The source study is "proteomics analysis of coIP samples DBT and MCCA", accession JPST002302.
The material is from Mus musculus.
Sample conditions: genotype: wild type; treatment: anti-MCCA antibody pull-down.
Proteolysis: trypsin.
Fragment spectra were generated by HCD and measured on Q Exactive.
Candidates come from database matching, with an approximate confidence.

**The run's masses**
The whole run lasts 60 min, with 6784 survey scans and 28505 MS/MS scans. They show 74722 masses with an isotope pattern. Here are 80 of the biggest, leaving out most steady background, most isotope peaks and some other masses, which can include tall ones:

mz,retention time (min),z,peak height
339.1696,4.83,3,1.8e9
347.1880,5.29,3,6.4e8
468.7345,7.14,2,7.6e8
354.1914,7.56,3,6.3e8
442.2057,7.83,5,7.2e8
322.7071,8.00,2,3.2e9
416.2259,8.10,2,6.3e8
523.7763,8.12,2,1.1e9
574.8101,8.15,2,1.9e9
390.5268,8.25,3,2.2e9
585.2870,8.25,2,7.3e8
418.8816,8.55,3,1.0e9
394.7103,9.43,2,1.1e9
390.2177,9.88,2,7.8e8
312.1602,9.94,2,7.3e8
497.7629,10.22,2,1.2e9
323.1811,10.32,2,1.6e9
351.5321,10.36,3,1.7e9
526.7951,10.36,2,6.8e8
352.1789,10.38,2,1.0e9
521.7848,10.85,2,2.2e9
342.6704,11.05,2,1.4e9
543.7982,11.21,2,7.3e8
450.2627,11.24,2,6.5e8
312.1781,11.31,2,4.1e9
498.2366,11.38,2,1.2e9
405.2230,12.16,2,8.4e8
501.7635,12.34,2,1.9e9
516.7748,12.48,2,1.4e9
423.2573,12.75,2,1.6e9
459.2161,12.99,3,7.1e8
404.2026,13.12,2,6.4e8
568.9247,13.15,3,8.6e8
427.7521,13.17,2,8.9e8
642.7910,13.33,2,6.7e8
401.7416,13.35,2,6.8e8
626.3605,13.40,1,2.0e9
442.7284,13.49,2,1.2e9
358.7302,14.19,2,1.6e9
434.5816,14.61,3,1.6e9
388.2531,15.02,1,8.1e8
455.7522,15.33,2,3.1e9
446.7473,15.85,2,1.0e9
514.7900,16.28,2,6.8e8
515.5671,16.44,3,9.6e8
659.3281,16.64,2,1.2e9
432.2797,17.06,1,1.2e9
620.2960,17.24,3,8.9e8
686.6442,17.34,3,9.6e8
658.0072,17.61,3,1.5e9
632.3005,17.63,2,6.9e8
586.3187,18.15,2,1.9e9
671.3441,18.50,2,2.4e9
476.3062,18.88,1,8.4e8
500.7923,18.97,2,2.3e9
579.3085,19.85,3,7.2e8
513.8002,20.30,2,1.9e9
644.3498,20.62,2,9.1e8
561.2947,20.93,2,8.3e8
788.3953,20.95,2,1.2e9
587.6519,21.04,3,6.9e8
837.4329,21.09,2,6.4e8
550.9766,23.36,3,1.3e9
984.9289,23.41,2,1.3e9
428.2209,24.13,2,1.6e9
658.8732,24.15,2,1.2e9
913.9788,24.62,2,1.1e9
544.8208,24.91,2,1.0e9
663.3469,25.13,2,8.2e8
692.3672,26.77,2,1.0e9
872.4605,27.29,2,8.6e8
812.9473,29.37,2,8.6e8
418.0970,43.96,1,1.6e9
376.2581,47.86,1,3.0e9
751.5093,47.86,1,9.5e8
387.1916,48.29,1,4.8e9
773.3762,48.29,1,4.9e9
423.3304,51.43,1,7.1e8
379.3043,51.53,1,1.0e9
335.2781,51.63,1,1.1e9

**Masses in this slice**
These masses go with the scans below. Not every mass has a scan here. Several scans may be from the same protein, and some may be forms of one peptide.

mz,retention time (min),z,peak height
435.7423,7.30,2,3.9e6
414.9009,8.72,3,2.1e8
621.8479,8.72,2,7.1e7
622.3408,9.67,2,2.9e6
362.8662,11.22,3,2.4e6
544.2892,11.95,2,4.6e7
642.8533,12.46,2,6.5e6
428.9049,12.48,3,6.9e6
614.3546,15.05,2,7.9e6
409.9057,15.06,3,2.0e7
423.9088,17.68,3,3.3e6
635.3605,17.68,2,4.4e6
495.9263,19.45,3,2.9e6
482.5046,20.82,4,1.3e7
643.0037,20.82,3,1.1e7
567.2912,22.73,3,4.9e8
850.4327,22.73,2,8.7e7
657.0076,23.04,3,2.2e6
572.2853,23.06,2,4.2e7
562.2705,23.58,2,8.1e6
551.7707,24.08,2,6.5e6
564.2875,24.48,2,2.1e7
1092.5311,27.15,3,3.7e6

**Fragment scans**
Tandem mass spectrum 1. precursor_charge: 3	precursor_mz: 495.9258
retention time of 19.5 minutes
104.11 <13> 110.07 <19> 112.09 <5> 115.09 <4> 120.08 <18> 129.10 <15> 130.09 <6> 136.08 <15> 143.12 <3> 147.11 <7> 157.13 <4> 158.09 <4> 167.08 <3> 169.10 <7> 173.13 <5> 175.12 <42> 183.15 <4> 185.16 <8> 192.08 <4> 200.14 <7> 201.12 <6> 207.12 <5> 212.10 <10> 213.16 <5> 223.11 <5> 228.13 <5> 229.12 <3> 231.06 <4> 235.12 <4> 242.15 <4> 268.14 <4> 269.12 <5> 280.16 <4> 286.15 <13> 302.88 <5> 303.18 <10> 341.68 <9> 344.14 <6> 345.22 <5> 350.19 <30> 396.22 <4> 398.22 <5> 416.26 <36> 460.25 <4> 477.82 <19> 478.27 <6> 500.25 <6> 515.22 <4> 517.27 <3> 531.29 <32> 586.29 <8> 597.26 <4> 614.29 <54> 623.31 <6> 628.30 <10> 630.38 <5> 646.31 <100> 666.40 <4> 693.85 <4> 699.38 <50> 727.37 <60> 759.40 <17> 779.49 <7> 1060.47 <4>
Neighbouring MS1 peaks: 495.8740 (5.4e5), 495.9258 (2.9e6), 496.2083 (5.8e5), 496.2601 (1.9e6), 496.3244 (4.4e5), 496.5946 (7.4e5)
Peptide matches:
  VERDNLIDDLQR [99%]
Protein: Desmin (Des, P31001)
Labelled peaks: y1 (175.12), y2 (303.18), y3 (416.26), y4 (531.29), y5 (646.31), y6 (759.40), y11 2+ (693.85), b2 (229.12), b4 (500.25), b5 (614.29), b6 (727.37), y1-NH3 (158.09), y2-NH3 (286.15), y5-H2O (628.30), b5-NH3 (597.26), a2 (201.12), a5 (586.29), a6 (699.38), int NL-CO (200.14), int NL (228.13), int DD (231.06), int LQ (242.15), int IDD (344.14), int ERDN (515.22), Imm-R-NH3 (112.09)

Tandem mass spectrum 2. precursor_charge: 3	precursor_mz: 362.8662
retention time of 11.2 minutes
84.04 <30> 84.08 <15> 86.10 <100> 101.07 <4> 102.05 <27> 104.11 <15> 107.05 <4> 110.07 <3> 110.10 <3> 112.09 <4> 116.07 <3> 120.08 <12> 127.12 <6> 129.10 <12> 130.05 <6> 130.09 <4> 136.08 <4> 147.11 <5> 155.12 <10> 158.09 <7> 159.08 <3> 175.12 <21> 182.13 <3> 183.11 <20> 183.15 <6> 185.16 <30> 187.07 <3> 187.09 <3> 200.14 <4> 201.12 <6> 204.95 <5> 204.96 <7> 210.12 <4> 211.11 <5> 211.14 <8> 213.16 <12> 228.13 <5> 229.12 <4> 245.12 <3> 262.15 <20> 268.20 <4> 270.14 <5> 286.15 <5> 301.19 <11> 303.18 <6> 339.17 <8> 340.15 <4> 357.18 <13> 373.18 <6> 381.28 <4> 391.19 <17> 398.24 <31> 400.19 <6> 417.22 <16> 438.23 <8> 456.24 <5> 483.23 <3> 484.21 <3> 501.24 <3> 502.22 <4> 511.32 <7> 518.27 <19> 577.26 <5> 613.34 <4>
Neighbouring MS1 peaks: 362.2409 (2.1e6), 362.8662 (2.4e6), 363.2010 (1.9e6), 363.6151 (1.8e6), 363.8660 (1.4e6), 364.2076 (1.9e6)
Peptide matches:
  QVEVLTNQR [99%]
Protein: Desmin (Des, P31001)
Labelled peaks: y1 (175.12), y2 (303.18), y3 (417.22), y4 (518.27), b2 (228.13), b3 (357.18), b4 (456.24), y1-NH3 (158.09), y2-NH3 (286.15), y3-NH3 (400.19), y4-NH3 (501.24), y5-H2O (613.34), b2-H2O (210.12), b2-NH3 (211.11), b3-H2O (339.17), b3-NH3 (340.15), b4-H2O (438.23), a1 (101.07), a2 (200.14), Imm-E-H2O (84.04), Imm-L/I (86.10), Imm-E (102.05), Imm-R-NH3 (112.09)

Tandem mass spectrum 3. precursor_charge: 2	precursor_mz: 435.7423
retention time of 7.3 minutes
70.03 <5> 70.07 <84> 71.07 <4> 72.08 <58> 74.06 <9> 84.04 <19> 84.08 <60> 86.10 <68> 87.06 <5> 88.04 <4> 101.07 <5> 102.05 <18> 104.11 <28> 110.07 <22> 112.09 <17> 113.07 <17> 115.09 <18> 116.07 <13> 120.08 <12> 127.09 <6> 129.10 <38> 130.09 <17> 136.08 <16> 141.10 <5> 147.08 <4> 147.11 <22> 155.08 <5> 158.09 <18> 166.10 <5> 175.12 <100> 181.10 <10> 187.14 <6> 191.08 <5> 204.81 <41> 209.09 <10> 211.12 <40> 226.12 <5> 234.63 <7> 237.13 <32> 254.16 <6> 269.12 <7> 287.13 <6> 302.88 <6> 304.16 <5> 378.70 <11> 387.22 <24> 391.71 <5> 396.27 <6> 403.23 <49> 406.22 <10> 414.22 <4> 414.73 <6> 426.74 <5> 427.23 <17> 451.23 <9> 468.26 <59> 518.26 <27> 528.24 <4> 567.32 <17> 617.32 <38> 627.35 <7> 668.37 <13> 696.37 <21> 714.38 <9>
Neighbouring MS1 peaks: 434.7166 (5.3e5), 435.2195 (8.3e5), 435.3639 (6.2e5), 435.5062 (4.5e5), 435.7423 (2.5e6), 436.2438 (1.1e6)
Peptide matches:
  (+26)-ARVDVER [85%]
  none of these [15%]
Protein: Desmin (Des, P31001)
Labelled peaks: y1 (175.12), y2 (304.16), y3 (403.23), y4 (518.26), y5 (617.32), y6 2+ (387.22), b2 (254.16), b4 (468.26), b4 2+ (234.63), b5 (567.32), b6 (696.37), y1-NH3 (158.09), y2-NH3 (287.13), y6-NH3 2+ (378.70), b2-NH3 (237.13), b4-NH3 (451.23), b4-NH3 2+ (226.12), a1 (70.07), a6 (668.37), precursor-H2O 2+ (426.74), precursor-NH3 2+ (427.23), Imm-V (72.08), Imm-E-H2O (84.04), Imm-D (88.04), Imm-E (102.05), Imm-R-NH3 (112.09)

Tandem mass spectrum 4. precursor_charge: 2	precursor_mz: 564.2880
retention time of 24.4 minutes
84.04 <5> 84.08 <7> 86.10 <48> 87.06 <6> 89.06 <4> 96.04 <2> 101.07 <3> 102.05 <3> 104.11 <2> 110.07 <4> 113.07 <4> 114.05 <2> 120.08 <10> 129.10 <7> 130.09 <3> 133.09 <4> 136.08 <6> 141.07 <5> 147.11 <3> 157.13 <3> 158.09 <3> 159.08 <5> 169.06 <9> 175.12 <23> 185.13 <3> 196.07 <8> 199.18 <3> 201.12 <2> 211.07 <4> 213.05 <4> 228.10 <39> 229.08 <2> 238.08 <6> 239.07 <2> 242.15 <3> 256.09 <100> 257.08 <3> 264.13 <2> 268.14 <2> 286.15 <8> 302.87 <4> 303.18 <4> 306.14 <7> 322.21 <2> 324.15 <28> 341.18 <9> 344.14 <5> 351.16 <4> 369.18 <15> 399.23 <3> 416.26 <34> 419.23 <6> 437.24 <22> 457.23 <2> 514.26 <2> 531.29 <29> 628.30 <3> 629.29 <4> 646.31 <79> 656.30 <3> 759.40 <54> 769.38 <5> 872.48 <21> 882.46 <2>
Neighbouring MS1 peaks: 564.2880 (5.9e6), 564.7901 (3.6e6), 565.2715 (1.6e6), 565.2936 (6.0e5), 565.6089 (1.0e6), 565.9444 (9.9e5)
Against scan 1, the neutral mass is about 358.19 Da lighter. The peaks in common include that scan's y1, y2, y3, y4, y5 and y6. Moved by the same mass: that scan's b5 to 256.09 (b2 here), b6 to 369.18 (b3 here).
Peptide matches:
  (+26)-DNLIDDLQR [85%]
  none of these [15%]
Protein: Desmin (Des, P31001)
Labelled peaks: y1 (175.12), y2 (303.18), y3 (416.26), y4 (531.29), y5 (646.31), y6 (759.40), y7 (872.48), b2 (256.09), b3 (369.18), y1-NH3 (158.09), y2-NH3 (286.15), y3-NH3 (399.23), y4-NH3 (514.26), y5-H2O (628.30), y5-NH3 (629.29), b2-H2O (238.08), b2-NH3 (239.07), b3-H2O (351.16), a1 (114.05), a2 (228.10), a3 (341.18), int LQ (242.15), int IDD (344.14), int LIDD (457.23), Imm-Q-NH3 (84.04), Imm-L/I (86.10), Imm-N (87.06), Imm-Q (101.07)

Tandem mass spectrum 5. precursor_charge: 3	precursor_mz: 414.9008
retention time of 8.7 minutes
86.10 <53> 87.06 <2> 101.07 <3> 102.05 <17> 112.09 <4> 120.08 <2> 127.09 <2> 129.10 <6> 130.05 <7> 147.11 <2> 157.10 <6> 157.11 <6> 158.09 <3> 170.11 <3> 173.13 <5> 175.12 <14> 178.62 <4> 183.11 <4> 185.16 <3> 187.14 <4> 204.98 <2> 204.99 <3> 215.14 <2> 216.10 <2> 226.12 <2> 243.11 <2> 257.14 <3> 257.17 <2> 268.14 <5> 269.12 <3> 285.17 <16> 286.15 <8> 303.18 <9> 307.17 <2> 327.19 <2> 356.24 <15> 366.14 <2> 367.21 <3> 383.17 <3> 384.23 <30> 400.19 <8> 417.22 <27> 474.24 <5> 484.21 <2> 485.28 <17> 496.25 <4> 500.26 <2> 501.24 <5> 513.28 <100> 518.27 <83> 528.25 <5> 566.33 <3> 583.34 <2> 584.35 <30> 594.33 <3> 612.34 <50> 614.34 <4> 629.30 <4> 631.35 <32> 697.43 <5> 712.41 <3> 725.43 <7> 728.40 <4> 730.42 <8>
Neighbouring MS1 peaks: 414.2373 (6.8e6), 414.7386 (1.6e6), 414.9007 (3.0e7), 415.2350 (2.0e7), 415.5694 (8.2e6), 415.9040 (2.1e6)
Relative to scan 2, the neutral mass is about 156.10 Da heavier. Shared peaks include scan 2's y1, y2, y3 and y4. Shifted by that mass: scan 2's b2 to 384.23 (b3 here), b3 to 513.28 (b4 here), b4 to 612.34 (b5 here).
Peptide matches:
  RQVEVLTNQR [99%]
Protein: Desmin (Des, P31001)
Labelled peaks: y1 (175.12), y2 (303.18), y3 (417.22), y4 (518.27), y5 (631.35), y6 (730.42), b2 (285.17), b3 (384.23), b4 (513.28), b4 2+ (257.14), b5 (612.34), b6 (725.43), y1-H2O (157.11), y1-NH3 (158.09), y2-NH3 (286.15), y3-NH3 (400.19), y4-H2O (500.26), y4-NH3 (501.24), y5-H2O 2+ (307.17), y6-H2O (712.41), b2-NH3 (268.14), b3-NH3 (367.21), b4-NH3 (496.25), b5-H2O (594.33), a2 (257.17), a3 (356.24), a4 (485.28), a5 (584.35), a6 (697.43), int LT-CO (187.14), int LT (215.14), int TN (216.10), int NQ (243.11), Imm-L/I (86.10), Imm-N (87.06), Imm-Q (101.07), Imm-E (102.05), Imm-R-NH3 (112.09)

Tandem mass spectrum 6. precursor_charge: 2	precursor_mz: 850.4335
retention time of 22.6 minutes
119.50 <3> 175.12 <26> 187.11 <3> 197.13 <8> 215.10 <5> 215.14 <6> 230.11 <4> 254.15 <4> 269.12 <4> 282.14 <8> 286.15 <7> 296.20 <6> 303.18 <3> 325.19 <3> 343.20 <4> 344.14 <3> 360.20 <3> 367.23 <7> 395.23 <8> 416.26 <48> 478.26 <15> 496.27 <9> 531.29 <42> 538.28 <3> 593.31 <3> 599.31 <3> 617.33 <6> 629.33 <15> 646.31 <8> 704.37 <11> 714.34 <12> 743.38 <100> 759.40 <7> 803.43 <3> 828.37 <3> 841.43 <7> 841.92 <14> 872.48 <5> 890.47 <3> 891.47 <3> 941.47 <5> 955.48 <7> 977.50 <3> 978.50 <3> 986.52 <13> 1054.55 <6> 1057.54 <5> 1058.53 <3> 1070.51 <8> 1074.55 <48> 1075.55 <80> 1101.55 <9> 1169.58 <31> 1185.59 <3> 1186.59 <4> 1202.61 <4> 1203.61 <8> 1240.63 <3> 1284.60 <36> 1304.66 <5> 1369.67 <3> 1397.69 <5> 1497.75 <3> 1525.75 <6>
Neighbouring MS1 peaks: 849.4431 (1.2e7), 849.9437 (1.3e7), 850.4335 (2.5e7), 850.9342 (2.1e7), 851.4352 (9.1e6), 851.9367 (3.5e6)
Compared with scan 1, this peptide measures about 214.10 Da heavier. The peaks in common include that scan's y1, y2, y3, y4, y5 and y6. Shifted by that mass: that scan's b4 to 714.34 (b6 here), b6 to 941.47 (b8 here).
Peptide matches:
  VDVERDNLIDDLQR [99%]
Protein: Desmin (Des, P31001)
Labelled peaks: y1 (175.12), y2 (303.18), y3 (416.26), y4 (531.29), y5 (646.31), y6 (759.40), y7 (872.48), y8 (986.52), y9 (1101.55), y10 2+ (629.33), y12 2+ (743.38), b2 (215.10), b5 (599.31), b6 (714.34), b8 (941.47), b9 (1054.55), b10 (1169.58), b11 (1284.60), b12 (1397.69), b13 (1525.75), y2-NH3 (286.15), y10-NH3 (1240.63), y11-NH3 (1369.67), a2 (187.11), a13 (1497.75), precursor-H2O 2+ (841.43), precursor-NH3 2+ (841.92), int DVE (344.14)

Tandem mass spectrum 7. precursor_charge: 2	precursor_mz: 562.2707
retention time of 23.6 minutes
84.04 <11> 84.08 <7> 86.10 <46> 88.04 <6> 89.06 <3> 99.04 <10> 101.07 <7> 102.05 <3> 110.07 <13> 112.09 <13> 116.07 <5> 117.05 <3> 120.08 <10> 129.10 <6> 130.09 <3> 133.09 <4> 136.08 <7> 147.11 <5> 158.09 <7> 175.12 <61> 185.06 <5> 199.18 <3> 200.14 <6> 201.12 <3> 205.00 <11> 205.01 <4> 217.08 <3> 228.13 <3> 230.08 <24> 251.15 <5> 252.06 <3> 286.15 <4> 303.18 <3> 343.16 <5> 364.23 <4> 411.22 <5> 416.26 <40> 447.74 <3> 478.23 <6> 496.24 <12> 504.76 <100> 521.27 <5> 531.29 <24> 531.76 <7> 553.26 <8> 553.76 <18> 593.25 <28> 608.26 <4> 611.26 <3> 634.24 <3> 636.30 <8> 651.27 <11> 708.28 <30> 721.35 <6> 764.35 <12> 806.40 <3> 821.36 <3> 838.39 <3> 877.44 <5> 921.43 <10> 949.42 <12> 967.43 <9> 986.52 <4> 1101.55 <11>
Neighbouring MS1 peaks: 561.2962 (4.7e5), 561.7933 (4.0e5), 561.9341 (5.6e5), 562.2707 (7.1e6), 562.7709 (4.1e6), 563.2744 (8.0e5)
Peptide matches: unassigned

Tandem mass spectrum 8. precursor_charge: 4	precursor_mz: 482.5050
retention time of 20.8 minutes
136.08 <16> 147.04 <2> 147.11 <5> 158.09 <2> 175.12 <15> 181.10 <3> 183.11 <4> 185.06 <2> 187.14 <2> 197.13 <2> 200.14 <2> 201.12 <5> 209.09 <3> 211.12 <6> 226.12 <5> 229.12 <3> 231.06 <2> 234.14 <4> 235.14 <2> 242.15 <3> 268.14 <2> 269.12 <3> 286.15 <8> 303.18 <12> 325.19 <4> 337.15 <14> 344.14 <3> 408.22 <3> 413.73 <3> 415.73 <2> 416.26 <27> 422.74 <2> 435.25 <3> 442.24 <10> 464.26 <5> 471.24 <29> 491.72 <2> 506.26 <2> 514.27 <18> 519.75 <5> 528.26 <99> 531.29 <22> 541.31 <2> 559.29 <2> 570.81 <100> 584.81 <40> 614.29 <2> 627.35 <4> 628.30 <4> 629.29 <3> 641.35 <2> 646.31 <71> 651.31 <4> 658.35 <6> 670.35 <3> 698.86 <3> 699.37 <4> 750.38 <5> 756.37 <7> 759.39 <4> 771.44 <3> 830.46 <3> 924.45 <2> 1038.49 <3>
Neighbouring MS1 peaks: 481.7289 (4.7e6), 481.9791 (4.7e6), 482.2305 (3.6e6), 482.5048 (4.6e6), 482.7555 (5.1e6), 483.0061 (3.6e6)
Relative to scan 6, this peptide measures about 227.14 Da heavier. The peaks in common include that scan's y1, y2, y3, y4, y5 and y6. Shifted by that mass: scan 6's b2 to 442.24 (b4 here).
Peptide matches:
  ARVDVERDNLIDDLQR [99%]
Protein: Desmin (Des, P31001)
Labelled peaks: y1 (175.12), y2 (303.18), y3 (416.26), y4 (531.29), y5 (646.31), y6 (759.39), b4 (442.24), b5 (541.31), b6 (670.35), b7 2+ (413.73), b8 2+ (471.24), b9 2+ (528.26), b10 2+ (584.81), b11 2+ (641.35), b12 2+ (698.86), b13 2+ (756.37), y1-NH3 (158.09), y2-NH3 (286.15), y4-NH3 (514.27), y5-H2O (628.30), y5-NH3 (629.29), b2-NH3 (211.12), b8-NH3 (924.45), b9-NH3 (1038.49), b9-NH3 2+ (519.75), int VE-CO (201.12), int VE (229.12), int DD (231.06), int LQ (242.15), int DVE (344.14)

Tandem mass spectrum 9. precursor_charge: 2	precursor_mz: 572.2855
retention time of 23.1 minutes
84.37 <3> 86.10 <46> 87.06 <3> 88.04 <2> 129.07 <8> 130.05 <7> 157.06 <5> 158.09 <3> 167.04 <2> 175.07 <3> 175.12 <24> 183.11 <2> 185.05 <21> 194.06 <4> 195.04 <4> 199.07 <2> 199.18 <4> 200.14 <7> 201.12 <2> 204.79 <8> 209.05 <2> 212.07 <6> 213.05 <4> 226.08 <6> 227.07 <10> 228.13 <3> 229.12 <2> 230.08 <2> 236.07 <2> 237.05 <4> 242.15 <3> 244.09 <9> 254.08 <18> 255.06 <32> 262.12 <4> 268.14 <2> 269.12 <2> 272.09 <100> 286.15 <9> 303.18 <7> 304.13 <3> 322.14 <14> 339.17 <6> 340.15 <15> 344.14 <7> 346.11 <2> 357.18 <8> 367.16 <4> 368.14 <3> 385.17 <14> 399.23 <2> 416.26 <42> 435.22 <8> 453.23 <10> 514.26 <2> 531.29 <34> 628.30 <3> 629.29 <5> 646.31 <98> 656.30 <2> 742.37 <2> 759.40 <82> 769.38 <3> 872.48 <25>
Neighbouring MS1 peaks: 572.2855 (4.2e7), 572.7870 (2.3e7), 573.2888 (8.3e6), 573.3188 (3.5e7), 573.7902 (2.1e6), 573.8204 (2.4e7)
Against scan 4, this peptide measures about 15.99 Da heavier. Recurring here: that scan's y1, y2, y3, y4, y5, y6 and y7. Moved by the same mass: that scan's b2 to 272.09, b3 to 385.17.
Peptide matches:
  (ac)-DNLIDDLQR [65%]
  none of these [35%]
Protein: Desmin (Des, P31001), if the peptide is right
Labelled peaks: y1 (175.12), y2 (303.18), y3 (416.26), y4 (531.29), y5 (646.31), y6 (759.40), y7 (872.48), b2 (272.09), b3 (385.17), y1-NH3 (158.09), y2-NH3 (286.15), y3-NH3 (399.23), y4-NH3 (514.26), y5-H2O (628.30), y5-NH3 (629.29), y6-NH3 (742.37), b2-H2O (254.08), b2-NH3 (255.06), b3-H2O (367.16), b3-NH3 (368.14), a1 (130.05), a2 (244.09), a3 (357.18), int NL-CO (200.14), int ID-CO (201.12), int NL (228.13), int ID (229.12), int LQ (242.15), int IDD (344.14), Imm-L/I (86.10), Imm-N (87.06), Imm-D (88.04)

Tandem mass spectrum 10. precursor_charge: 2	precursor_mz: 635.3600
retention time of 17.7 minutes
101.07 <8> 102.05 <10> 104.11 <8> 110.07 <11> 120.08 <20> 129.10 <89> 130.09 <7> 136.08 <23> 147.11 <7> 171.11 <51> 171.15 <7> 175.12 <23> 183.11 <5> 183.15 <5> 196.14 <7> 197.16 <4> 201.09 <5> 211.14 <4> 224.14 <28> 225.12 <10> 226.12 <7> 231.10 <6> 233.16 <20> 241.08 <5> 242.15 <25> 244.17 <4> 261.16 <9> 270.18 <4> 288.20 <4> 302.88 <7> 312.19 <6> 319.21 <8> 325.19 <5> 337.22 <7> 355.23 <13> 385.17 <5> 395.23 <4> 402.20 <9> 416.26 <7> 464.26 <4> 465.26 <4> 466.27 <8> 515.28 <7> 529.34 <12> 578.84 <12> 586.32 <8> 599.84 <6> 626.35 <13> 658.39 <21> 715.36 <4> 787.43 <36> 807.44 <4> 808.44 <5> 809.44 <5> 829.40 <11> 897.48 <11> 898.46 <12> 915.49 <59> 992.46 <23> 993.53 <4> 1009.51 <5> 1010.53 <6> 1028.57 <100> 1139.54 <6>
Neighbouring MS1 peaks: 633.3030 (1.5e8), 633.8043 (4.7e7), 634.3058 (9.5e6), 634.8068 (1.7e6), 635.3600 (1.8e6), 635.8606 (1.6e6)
Peptide matches:
  (ac)-AKLQEEIQLR [85%]
  none of these [15%]
Protein: Desmin (Des, P31001)
Labelled peaks: y1 (175.12), y2 (288.20), y3 (416.26), y4 (529.34), y5 (658.39), y6 (787.43), y7 (915.49), y8 (1028.57), y9 2+ (578.84), b2 (242.15), b3 (355.23), y7-H2O (897.48), y7-NH3 (898.46), b2-H2O (224.14), b2-NH3 (225.12), b3-H2O (337.22), b4-NH3 (466.27), precursor-H2O 2+ (626.35), Imm-Q (101.07), Imm-E (102.05)

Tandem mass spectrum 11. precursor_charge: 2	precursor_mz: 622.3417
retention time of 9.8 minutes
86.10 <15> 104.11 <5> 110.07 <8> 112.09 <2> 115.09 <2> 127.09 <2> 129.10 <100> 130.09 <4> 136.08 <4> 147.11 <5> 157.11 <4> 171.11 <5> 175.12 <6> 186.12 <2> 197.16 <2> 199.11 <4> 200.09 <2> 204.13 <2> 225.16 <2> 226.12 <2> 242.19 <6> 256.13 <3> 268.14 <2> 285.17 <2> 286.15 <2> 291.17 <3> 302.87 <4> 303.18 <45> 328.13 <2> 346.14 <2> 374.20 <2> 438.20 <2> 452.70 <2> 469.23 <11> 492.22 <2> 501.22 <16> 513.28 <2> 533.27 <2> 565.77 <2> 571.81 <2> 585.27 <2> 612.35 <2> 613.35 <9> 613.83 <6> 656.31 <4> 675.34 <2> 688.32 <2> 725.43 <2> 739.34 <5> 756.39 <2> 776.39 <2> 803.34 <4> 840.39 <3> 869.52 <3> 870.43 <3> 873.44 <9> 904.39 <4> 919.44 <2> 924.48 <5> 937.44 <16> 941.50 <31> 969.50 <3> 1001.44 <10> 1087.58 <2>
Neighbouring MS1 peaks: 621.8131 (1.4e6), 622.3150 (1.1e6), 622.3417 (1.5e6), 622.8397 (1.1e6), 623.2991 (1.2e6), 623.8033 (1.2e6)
Relative to scan 5, the neutral mass is about 0.99 Da heavier. Recurring here: scan 5's b2, b4, b5, b6, y1 and y2.
Peptide matches:
  RQVEVLTN(deam)QR [99%]
Protein: Desmin (Des, P31001)
Labelled peaks: y1 (175.12), y2 (303.18), y9 (1087.58), b2 (285.17), b4 (513.28), b5 (612.35), b6 (725.43), b8 (941.50), y1-H2O (157.11), y2-NH3 (286.15), b2-NH3 (268.14), b8-NH3 (924.48), precursor-NH3 2+ (613.83), Imm-L/I (86.10), Imm-R-NH3 (112.09)

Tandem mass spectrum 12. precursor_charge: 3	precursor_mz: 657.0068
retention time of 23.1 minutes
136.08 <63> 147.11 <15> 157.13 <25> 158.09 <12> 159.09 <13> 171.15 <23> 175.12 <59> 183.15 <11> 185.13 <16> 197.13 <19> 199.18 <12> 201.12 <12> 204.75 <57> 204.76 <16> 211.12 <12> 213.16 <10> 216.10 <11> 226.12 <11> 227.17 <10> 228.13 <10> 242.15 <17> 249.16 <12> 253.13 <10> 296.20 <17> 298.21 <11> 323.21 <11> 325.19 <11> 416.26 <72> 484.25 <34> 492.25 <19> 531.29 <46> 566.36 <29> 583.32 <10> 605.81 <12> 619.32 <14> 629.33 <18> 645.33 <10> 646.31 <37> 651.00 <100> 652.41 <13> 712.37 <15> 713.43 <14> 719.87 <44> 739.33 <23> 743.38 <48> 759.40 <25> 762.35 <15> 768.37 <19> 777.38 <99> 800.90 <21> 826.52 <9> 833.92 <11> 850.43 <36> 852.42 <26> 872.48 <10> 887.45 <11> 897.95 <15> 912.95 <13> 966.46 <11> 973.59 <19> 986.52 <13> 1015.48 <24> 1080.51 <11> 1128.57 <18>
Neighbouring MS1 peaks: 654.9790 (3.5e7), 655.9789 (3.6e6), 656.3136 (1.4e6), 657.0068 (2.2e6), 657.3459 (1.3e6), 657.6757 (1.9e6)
Compared with scan 8, the neutral mass is about 42.01 Da heavier. The peaks in common include scan 8's y1, y3, y4, y5 and y6. Shifted by that mass, divided by the ion's charge: that scan's b4 to 484.25, b5 to 583.32, b6 to 712.37, b8 2+ to 492.25, b10 2+ to 605.81.
Peptide matches:
  (ac)-ARVDVERDNLIDDLQR [75%]
  none of these [25%]
Protein: Desmin (Des, P31001), if the peptide is right
Labelled peaks: y1 (175.12), y3 (416.26), y4 (531.29), y5 (646.31), y6 (759.40), y7 (872.48), y8 (986.52), y10 2+ (629.33), y12 2+ (743.38), y13 2+ (800.90), y14 2+ (850.43), y15 3+ (619.32), b4 (484.25), b5 (583.32), b6 (712.37), b8 2+ (492.25), b10 2+ (605.81), b12 2+ (719.87), b13 2+ (777.38), b14 2+ (833.92), b15 2+ (897.95), y1-NH3 (158.09), b2-NH3 (253.13), b8-NH3 (966.46), b9-NH3 (1080.51), b13-H2O 2+ (768.37), precursor-H2O 3+ (651.00), int LI-CO (199.18), int LI (227.17), int NL (228.13), int LQ (242.15)

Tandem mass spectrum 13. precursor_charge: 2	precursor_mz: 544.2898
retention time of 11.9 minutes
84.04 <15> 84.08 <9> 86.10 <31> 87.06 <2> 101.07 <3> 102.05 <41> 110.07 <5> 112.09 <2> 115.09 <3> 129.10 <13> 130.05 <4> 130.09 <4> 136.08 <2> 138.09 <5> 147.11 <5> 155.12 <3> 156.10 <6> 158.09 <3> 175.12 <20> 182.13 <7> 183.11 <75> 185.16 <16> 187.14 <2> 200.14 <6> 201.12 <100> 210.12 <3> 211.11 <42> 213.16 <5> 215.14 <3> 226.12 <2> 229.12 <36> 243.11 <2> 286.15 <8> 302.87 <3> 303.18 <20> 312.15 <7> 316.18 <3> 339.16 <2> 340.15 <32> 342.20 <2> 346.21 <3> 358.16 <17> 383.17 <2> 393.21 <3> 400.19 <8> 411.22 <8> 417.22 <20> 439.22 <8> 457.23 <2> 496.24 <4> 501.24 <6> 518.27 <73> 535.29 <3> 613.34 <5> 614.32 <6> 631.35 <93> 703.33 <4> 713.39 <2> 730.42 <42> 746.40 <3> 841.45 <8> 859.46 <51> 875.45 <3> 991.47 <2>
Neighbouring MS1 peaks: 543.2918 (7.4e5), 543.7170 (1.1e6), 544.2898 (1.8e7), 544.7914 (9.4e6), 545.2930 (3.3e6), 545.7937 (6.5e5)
Against scan 2, the neutral mass is about 0.99 Da heavier. The peaks in common include that scan's y1, y2, y3 and y4. Shifted by that mass: scan 2's b2 to 229.12, b3 to 358.16, b4 to 457.23.
Peptide matches:
  Q(deam)VEVLTNQR [99%]
Protein: Desmin (Des, P31001)
Labelled peaks: y1 (175.12), y2 (303.18), y3 (417.22), y4 (518.27), y5 (631.35), y5 2+ (316.18), y6 (730.42), y7 (859.46), b2 (229.12), b3 (358.16), b4 (457.23), y1-NH3 (158.09), y2-NH3 (286.15), y3-NH3 (400.19), y4-NH3 (501.24), y5-H2O (613.34), y5-NH3 (614.32), y6-NH3 (713.39), y7-H2O (841.45), b2-H2O (211.11), b3-H2O (340.15), b4-H2O (439.22), a1 (102.05), a2 (201.12), precursor-H2O 2+ (535.29), int VL-CO (185.16), int LT-CO (187.14), int VL (213.16), int LT (215.14), int NQ (243.11), int EVL (342.20), Imm-E-H2O (84.04), Imm-L/I (86.10), Imm-N (87.06), Imm-Q (101.07), Imm-R-NH3 (112.09)

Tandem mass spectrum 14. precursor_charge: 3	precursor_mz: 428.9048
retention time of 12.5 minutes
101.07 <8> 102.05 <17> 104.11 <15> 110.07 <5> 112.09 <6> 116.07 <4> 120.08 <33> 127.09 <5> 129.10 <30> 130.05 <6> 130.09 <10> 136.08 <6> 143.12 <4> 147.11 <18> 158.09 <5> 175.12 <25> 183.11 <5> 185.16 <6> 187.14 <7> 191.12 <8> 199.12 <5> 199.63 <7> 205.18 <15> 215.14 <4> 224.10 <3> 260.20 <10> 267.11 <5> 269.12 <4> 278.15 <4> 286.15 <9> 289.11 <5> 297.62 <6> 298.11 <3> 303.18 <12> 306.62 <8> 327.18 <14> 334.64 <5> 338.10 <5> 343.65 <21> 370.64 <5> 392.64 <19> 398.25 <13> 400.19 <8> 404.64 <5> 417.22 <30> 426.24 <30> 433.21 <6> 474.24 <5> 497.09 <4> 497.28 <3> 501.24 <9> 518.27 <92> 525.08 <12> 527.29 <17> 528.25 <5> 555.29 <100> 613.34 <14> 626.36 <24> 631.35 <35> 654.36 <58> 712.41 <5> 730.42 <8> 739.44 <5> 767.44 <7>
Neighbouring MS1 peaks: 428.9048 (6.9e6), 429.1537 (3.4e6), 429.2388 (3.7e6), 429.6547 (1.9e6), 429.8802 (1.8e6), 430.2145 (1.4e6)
Against scan 5, the neutral mass is about 42.01 Da heavier. Recurring here: that scan's y1, y2, y3, y4, y5 and y6. Shifted by that mass, divided by the ion's charge: scan 5's b2 to 327.18, b3 to 426.24, b4 to 555.29, b4 2+ to 278.15, b5 to 654.36.
Peptide matches:
  (ac)-RQVEVLTNQR [85%]
  none of these [15%]
Protein: Desmin (Des, P31001)
Labelled peaks: y1 (175.12), y2 (303.18), y3 (417.22), y4 (518.27), y5 (631.35), y6 (730.42), b1 (199.12), b2 (327.18), b3 (426.24), b4 (555.29), b4 2+ (278.15), b5 (654.36), b6 (767.44), y1-NH3 (158.09), y2-NH3 (286.15), y3-NH3 (400.19), y4-NH3 (501.24), y5-H2O (613.34), y6-H2O (712.41), a3 (398.25), a4 (527.29), a5 (626.36), a6 (739.44), int LT-CO (187.14), int LT (215.14), Imm-Q (101.07), Imm-E (102.05), Imm-R-NH3 (112.09)

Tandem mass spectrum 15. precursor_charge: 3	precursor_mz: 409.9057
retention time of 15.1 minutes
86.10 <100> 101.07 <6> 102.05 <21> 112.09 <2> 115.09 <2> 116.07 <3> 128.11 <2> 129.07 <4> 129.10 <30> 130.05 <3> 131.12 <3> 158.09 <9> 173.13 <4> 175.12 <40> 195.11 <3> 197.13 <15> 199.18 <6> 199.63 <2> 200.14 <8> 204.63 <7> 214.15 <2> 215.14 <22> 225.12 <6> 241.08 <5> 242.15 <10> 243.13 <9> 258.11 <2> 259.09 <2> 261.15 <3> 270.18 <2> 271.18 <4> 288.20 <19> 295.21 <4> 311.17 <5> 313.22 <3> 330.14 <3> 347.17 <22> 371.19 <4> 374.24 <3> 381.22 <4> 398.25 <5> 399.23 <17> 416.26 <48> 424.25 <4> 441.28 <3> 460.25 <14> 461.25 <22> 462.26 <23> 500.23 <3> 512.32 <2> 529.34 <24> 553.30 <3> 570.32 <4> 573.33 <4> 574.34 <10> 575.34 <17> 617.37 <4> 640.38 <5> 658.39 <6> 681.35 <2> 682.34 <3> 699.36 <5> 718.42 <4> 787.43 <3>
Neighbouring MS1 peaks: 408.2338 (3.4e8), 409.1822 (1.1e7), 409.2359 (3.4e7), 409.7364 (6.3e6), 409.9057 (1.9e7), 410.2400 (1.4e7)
Compared with scan 10, the neutral mass is about 42.01 Da lighter. Recurring here: that scan's y1, y2, y3, y4, y5 and y6. Shifted by that mass: scan 10's b2 to 200.14, b3 to 313.22.
Peptide matches:
  AKLQEEIQLR [98%]
Protein: Desmin (Des, P31001)
Labelled peaks: y1 (175.12), y2 (288.20), y3 (416.26), y4 (529.34), y5 (658.39), y6 (787.43), b2 (200.14), b3 (313.22), b4 (441.28), b5 (570.32), b6 (699.36), y1-NH3 (158.09), y2-NH3 (271.18), y3-H2O (398.25), y3-NH3 (399.23), y4-NH3 (512.32), y5-H2O (640.38), b3-H2O (295.21), b4-NH3 (424.25), b5-NH3 (553.30), b6-H2O (681.35), b6-NH3 (682.34), int LQ-CO (214.15), int EI-CO (215.14), int EI-H2O (225.12), int EE-H2O (241.08), int LQ (242.15), int EI (243.13), int QE (258.11), int EE (259.09), int LQE (371.19), int LQEE (500.23), Imm-L/I (86.10), Imm-Q (101.07), Imm-E (102.05), Imm-R-NH3 (112.09)

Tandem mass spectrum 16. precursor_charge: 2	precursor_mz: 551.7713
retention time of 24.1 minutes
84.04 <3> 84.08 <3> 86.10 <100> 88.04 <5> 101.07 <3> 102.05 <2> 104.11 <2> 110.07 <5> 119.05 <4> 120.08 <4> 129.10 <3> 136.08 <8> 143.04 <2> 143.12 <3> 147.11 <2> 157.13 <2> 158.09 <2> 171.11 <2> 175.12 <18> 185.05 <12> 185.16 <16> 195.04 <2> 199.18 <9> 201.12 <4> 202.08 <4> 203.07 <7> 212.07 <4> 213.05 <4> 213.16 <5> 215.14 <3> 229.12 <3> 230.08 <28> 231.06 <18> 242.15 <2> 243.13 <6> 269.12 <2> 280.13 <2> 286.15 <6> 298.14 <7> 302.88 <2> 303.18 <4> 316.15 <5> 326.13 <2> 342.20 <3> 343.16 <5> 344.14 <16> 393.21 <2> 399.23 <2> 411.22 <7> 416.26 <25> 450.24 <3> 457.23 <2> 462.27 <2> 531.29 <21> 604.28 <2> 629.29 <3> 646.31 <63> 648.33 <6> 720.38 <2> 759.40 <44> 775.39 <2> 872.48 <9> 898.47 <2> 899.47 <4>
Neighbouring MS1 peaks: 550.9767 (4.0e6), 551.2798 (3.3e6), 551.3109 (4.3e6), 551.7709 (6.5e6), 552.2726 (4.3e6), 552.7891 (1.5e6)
Compared with scan 4, this peptide measures about 25.03 Da lighter. Recurring here: that scan's y1, y2, y3, y4, y5, y6 and y7. Shifted by that mass: that scan's b2 to 231.06, b3 to 344.14.
Peptide matches:
  DN(deam)LIDDLQR [98%]
Protein: Desmin (Des, P31001)
Labelled peaks: y1 (175.12), y2 (303.18), y3 (416.26), y4 (531.29), y5 (646.31), y6 (759.40), y7 (872.48), b2 (231.06), b3 (344.14), b4 (457.23), y1-NH3 (158.09), y2-NH3 (286.15), y3-NH3 (399.23), y5-NH3 (629.29), b2-H2O (213.05), b3-H2O (326.13), a1 (88.04), a2 (203.07), a3 (316.15), int N(deam)L-CO (201.12), int N(deam)L (229.12), int LQ (242.15), int N(deam)LI (342.20), Imm-Q-NH3 (84.04), Imm-L/I (86.10), Imm-Q (101.07)

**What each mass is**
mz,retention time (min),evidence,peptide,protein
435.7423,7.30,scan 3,(+26)-ARVDVER,Des
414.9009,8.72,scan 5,RQVEVLTNQR,Des
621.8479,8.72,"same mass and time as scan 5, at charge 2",RQVEVLTNQR,Des
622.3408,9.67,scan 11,RQVEVLTN(deam)QR,Des
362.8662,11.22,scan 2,QVEVLTNQR,Des
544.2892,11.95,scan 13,Q(deam)VEVLTNQR,Des
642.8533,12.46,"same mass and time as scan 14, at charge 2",(ac)-RQVEVLTNQR,Des
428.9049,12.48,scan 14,(ac)-RQVEVLTNQR,Des
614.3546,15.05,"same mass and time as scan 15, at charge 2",AKLQEEIQLR,Des
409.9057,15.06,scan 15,AKLQEEIQLR,Des
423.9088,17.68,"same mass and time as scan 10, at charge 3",(ac)-AKLQEEIQLR,Des
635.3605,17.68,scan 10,(ac)-AKLQEEIQLR,Des
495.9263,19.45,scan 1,VERDNLIDDLQR,Des
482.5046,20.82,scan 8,ARVDVERDNLIDDLQR,Des
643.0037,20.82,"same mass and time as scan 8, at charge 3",ARVDVERDNLIDDLQR,Des
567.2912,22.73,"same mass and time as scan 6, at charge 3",VDVERDNLIDDLQR,Des
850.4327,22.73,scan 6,VDVERDNLIDDLQR,Des
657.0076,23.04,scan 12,(ac)-ARVDVERDNLIDDLQR (uncertain),"Des, if the peptide is right"
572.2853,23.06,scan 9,(ac)-DNLIDDLQR (uncertain),"Des, if the peptide is right"
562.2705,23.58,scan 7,not assigned,-
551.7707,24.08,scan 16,DN(deam)LIDDLQR,Des
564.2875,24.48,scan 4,(+26)-DNLIDDLQR,Des
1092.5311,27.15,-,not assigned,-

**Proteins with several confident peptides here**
- Scans 1, 2, 3, 4, 5, 6, 8, 10, 11, 13, 14, 15 and 16: 8 peptides of Desmin (Des, P31001). These scans cover residues 163-188 and 191-200 of its 469 residues. Scans 9 and 12 may belong here too.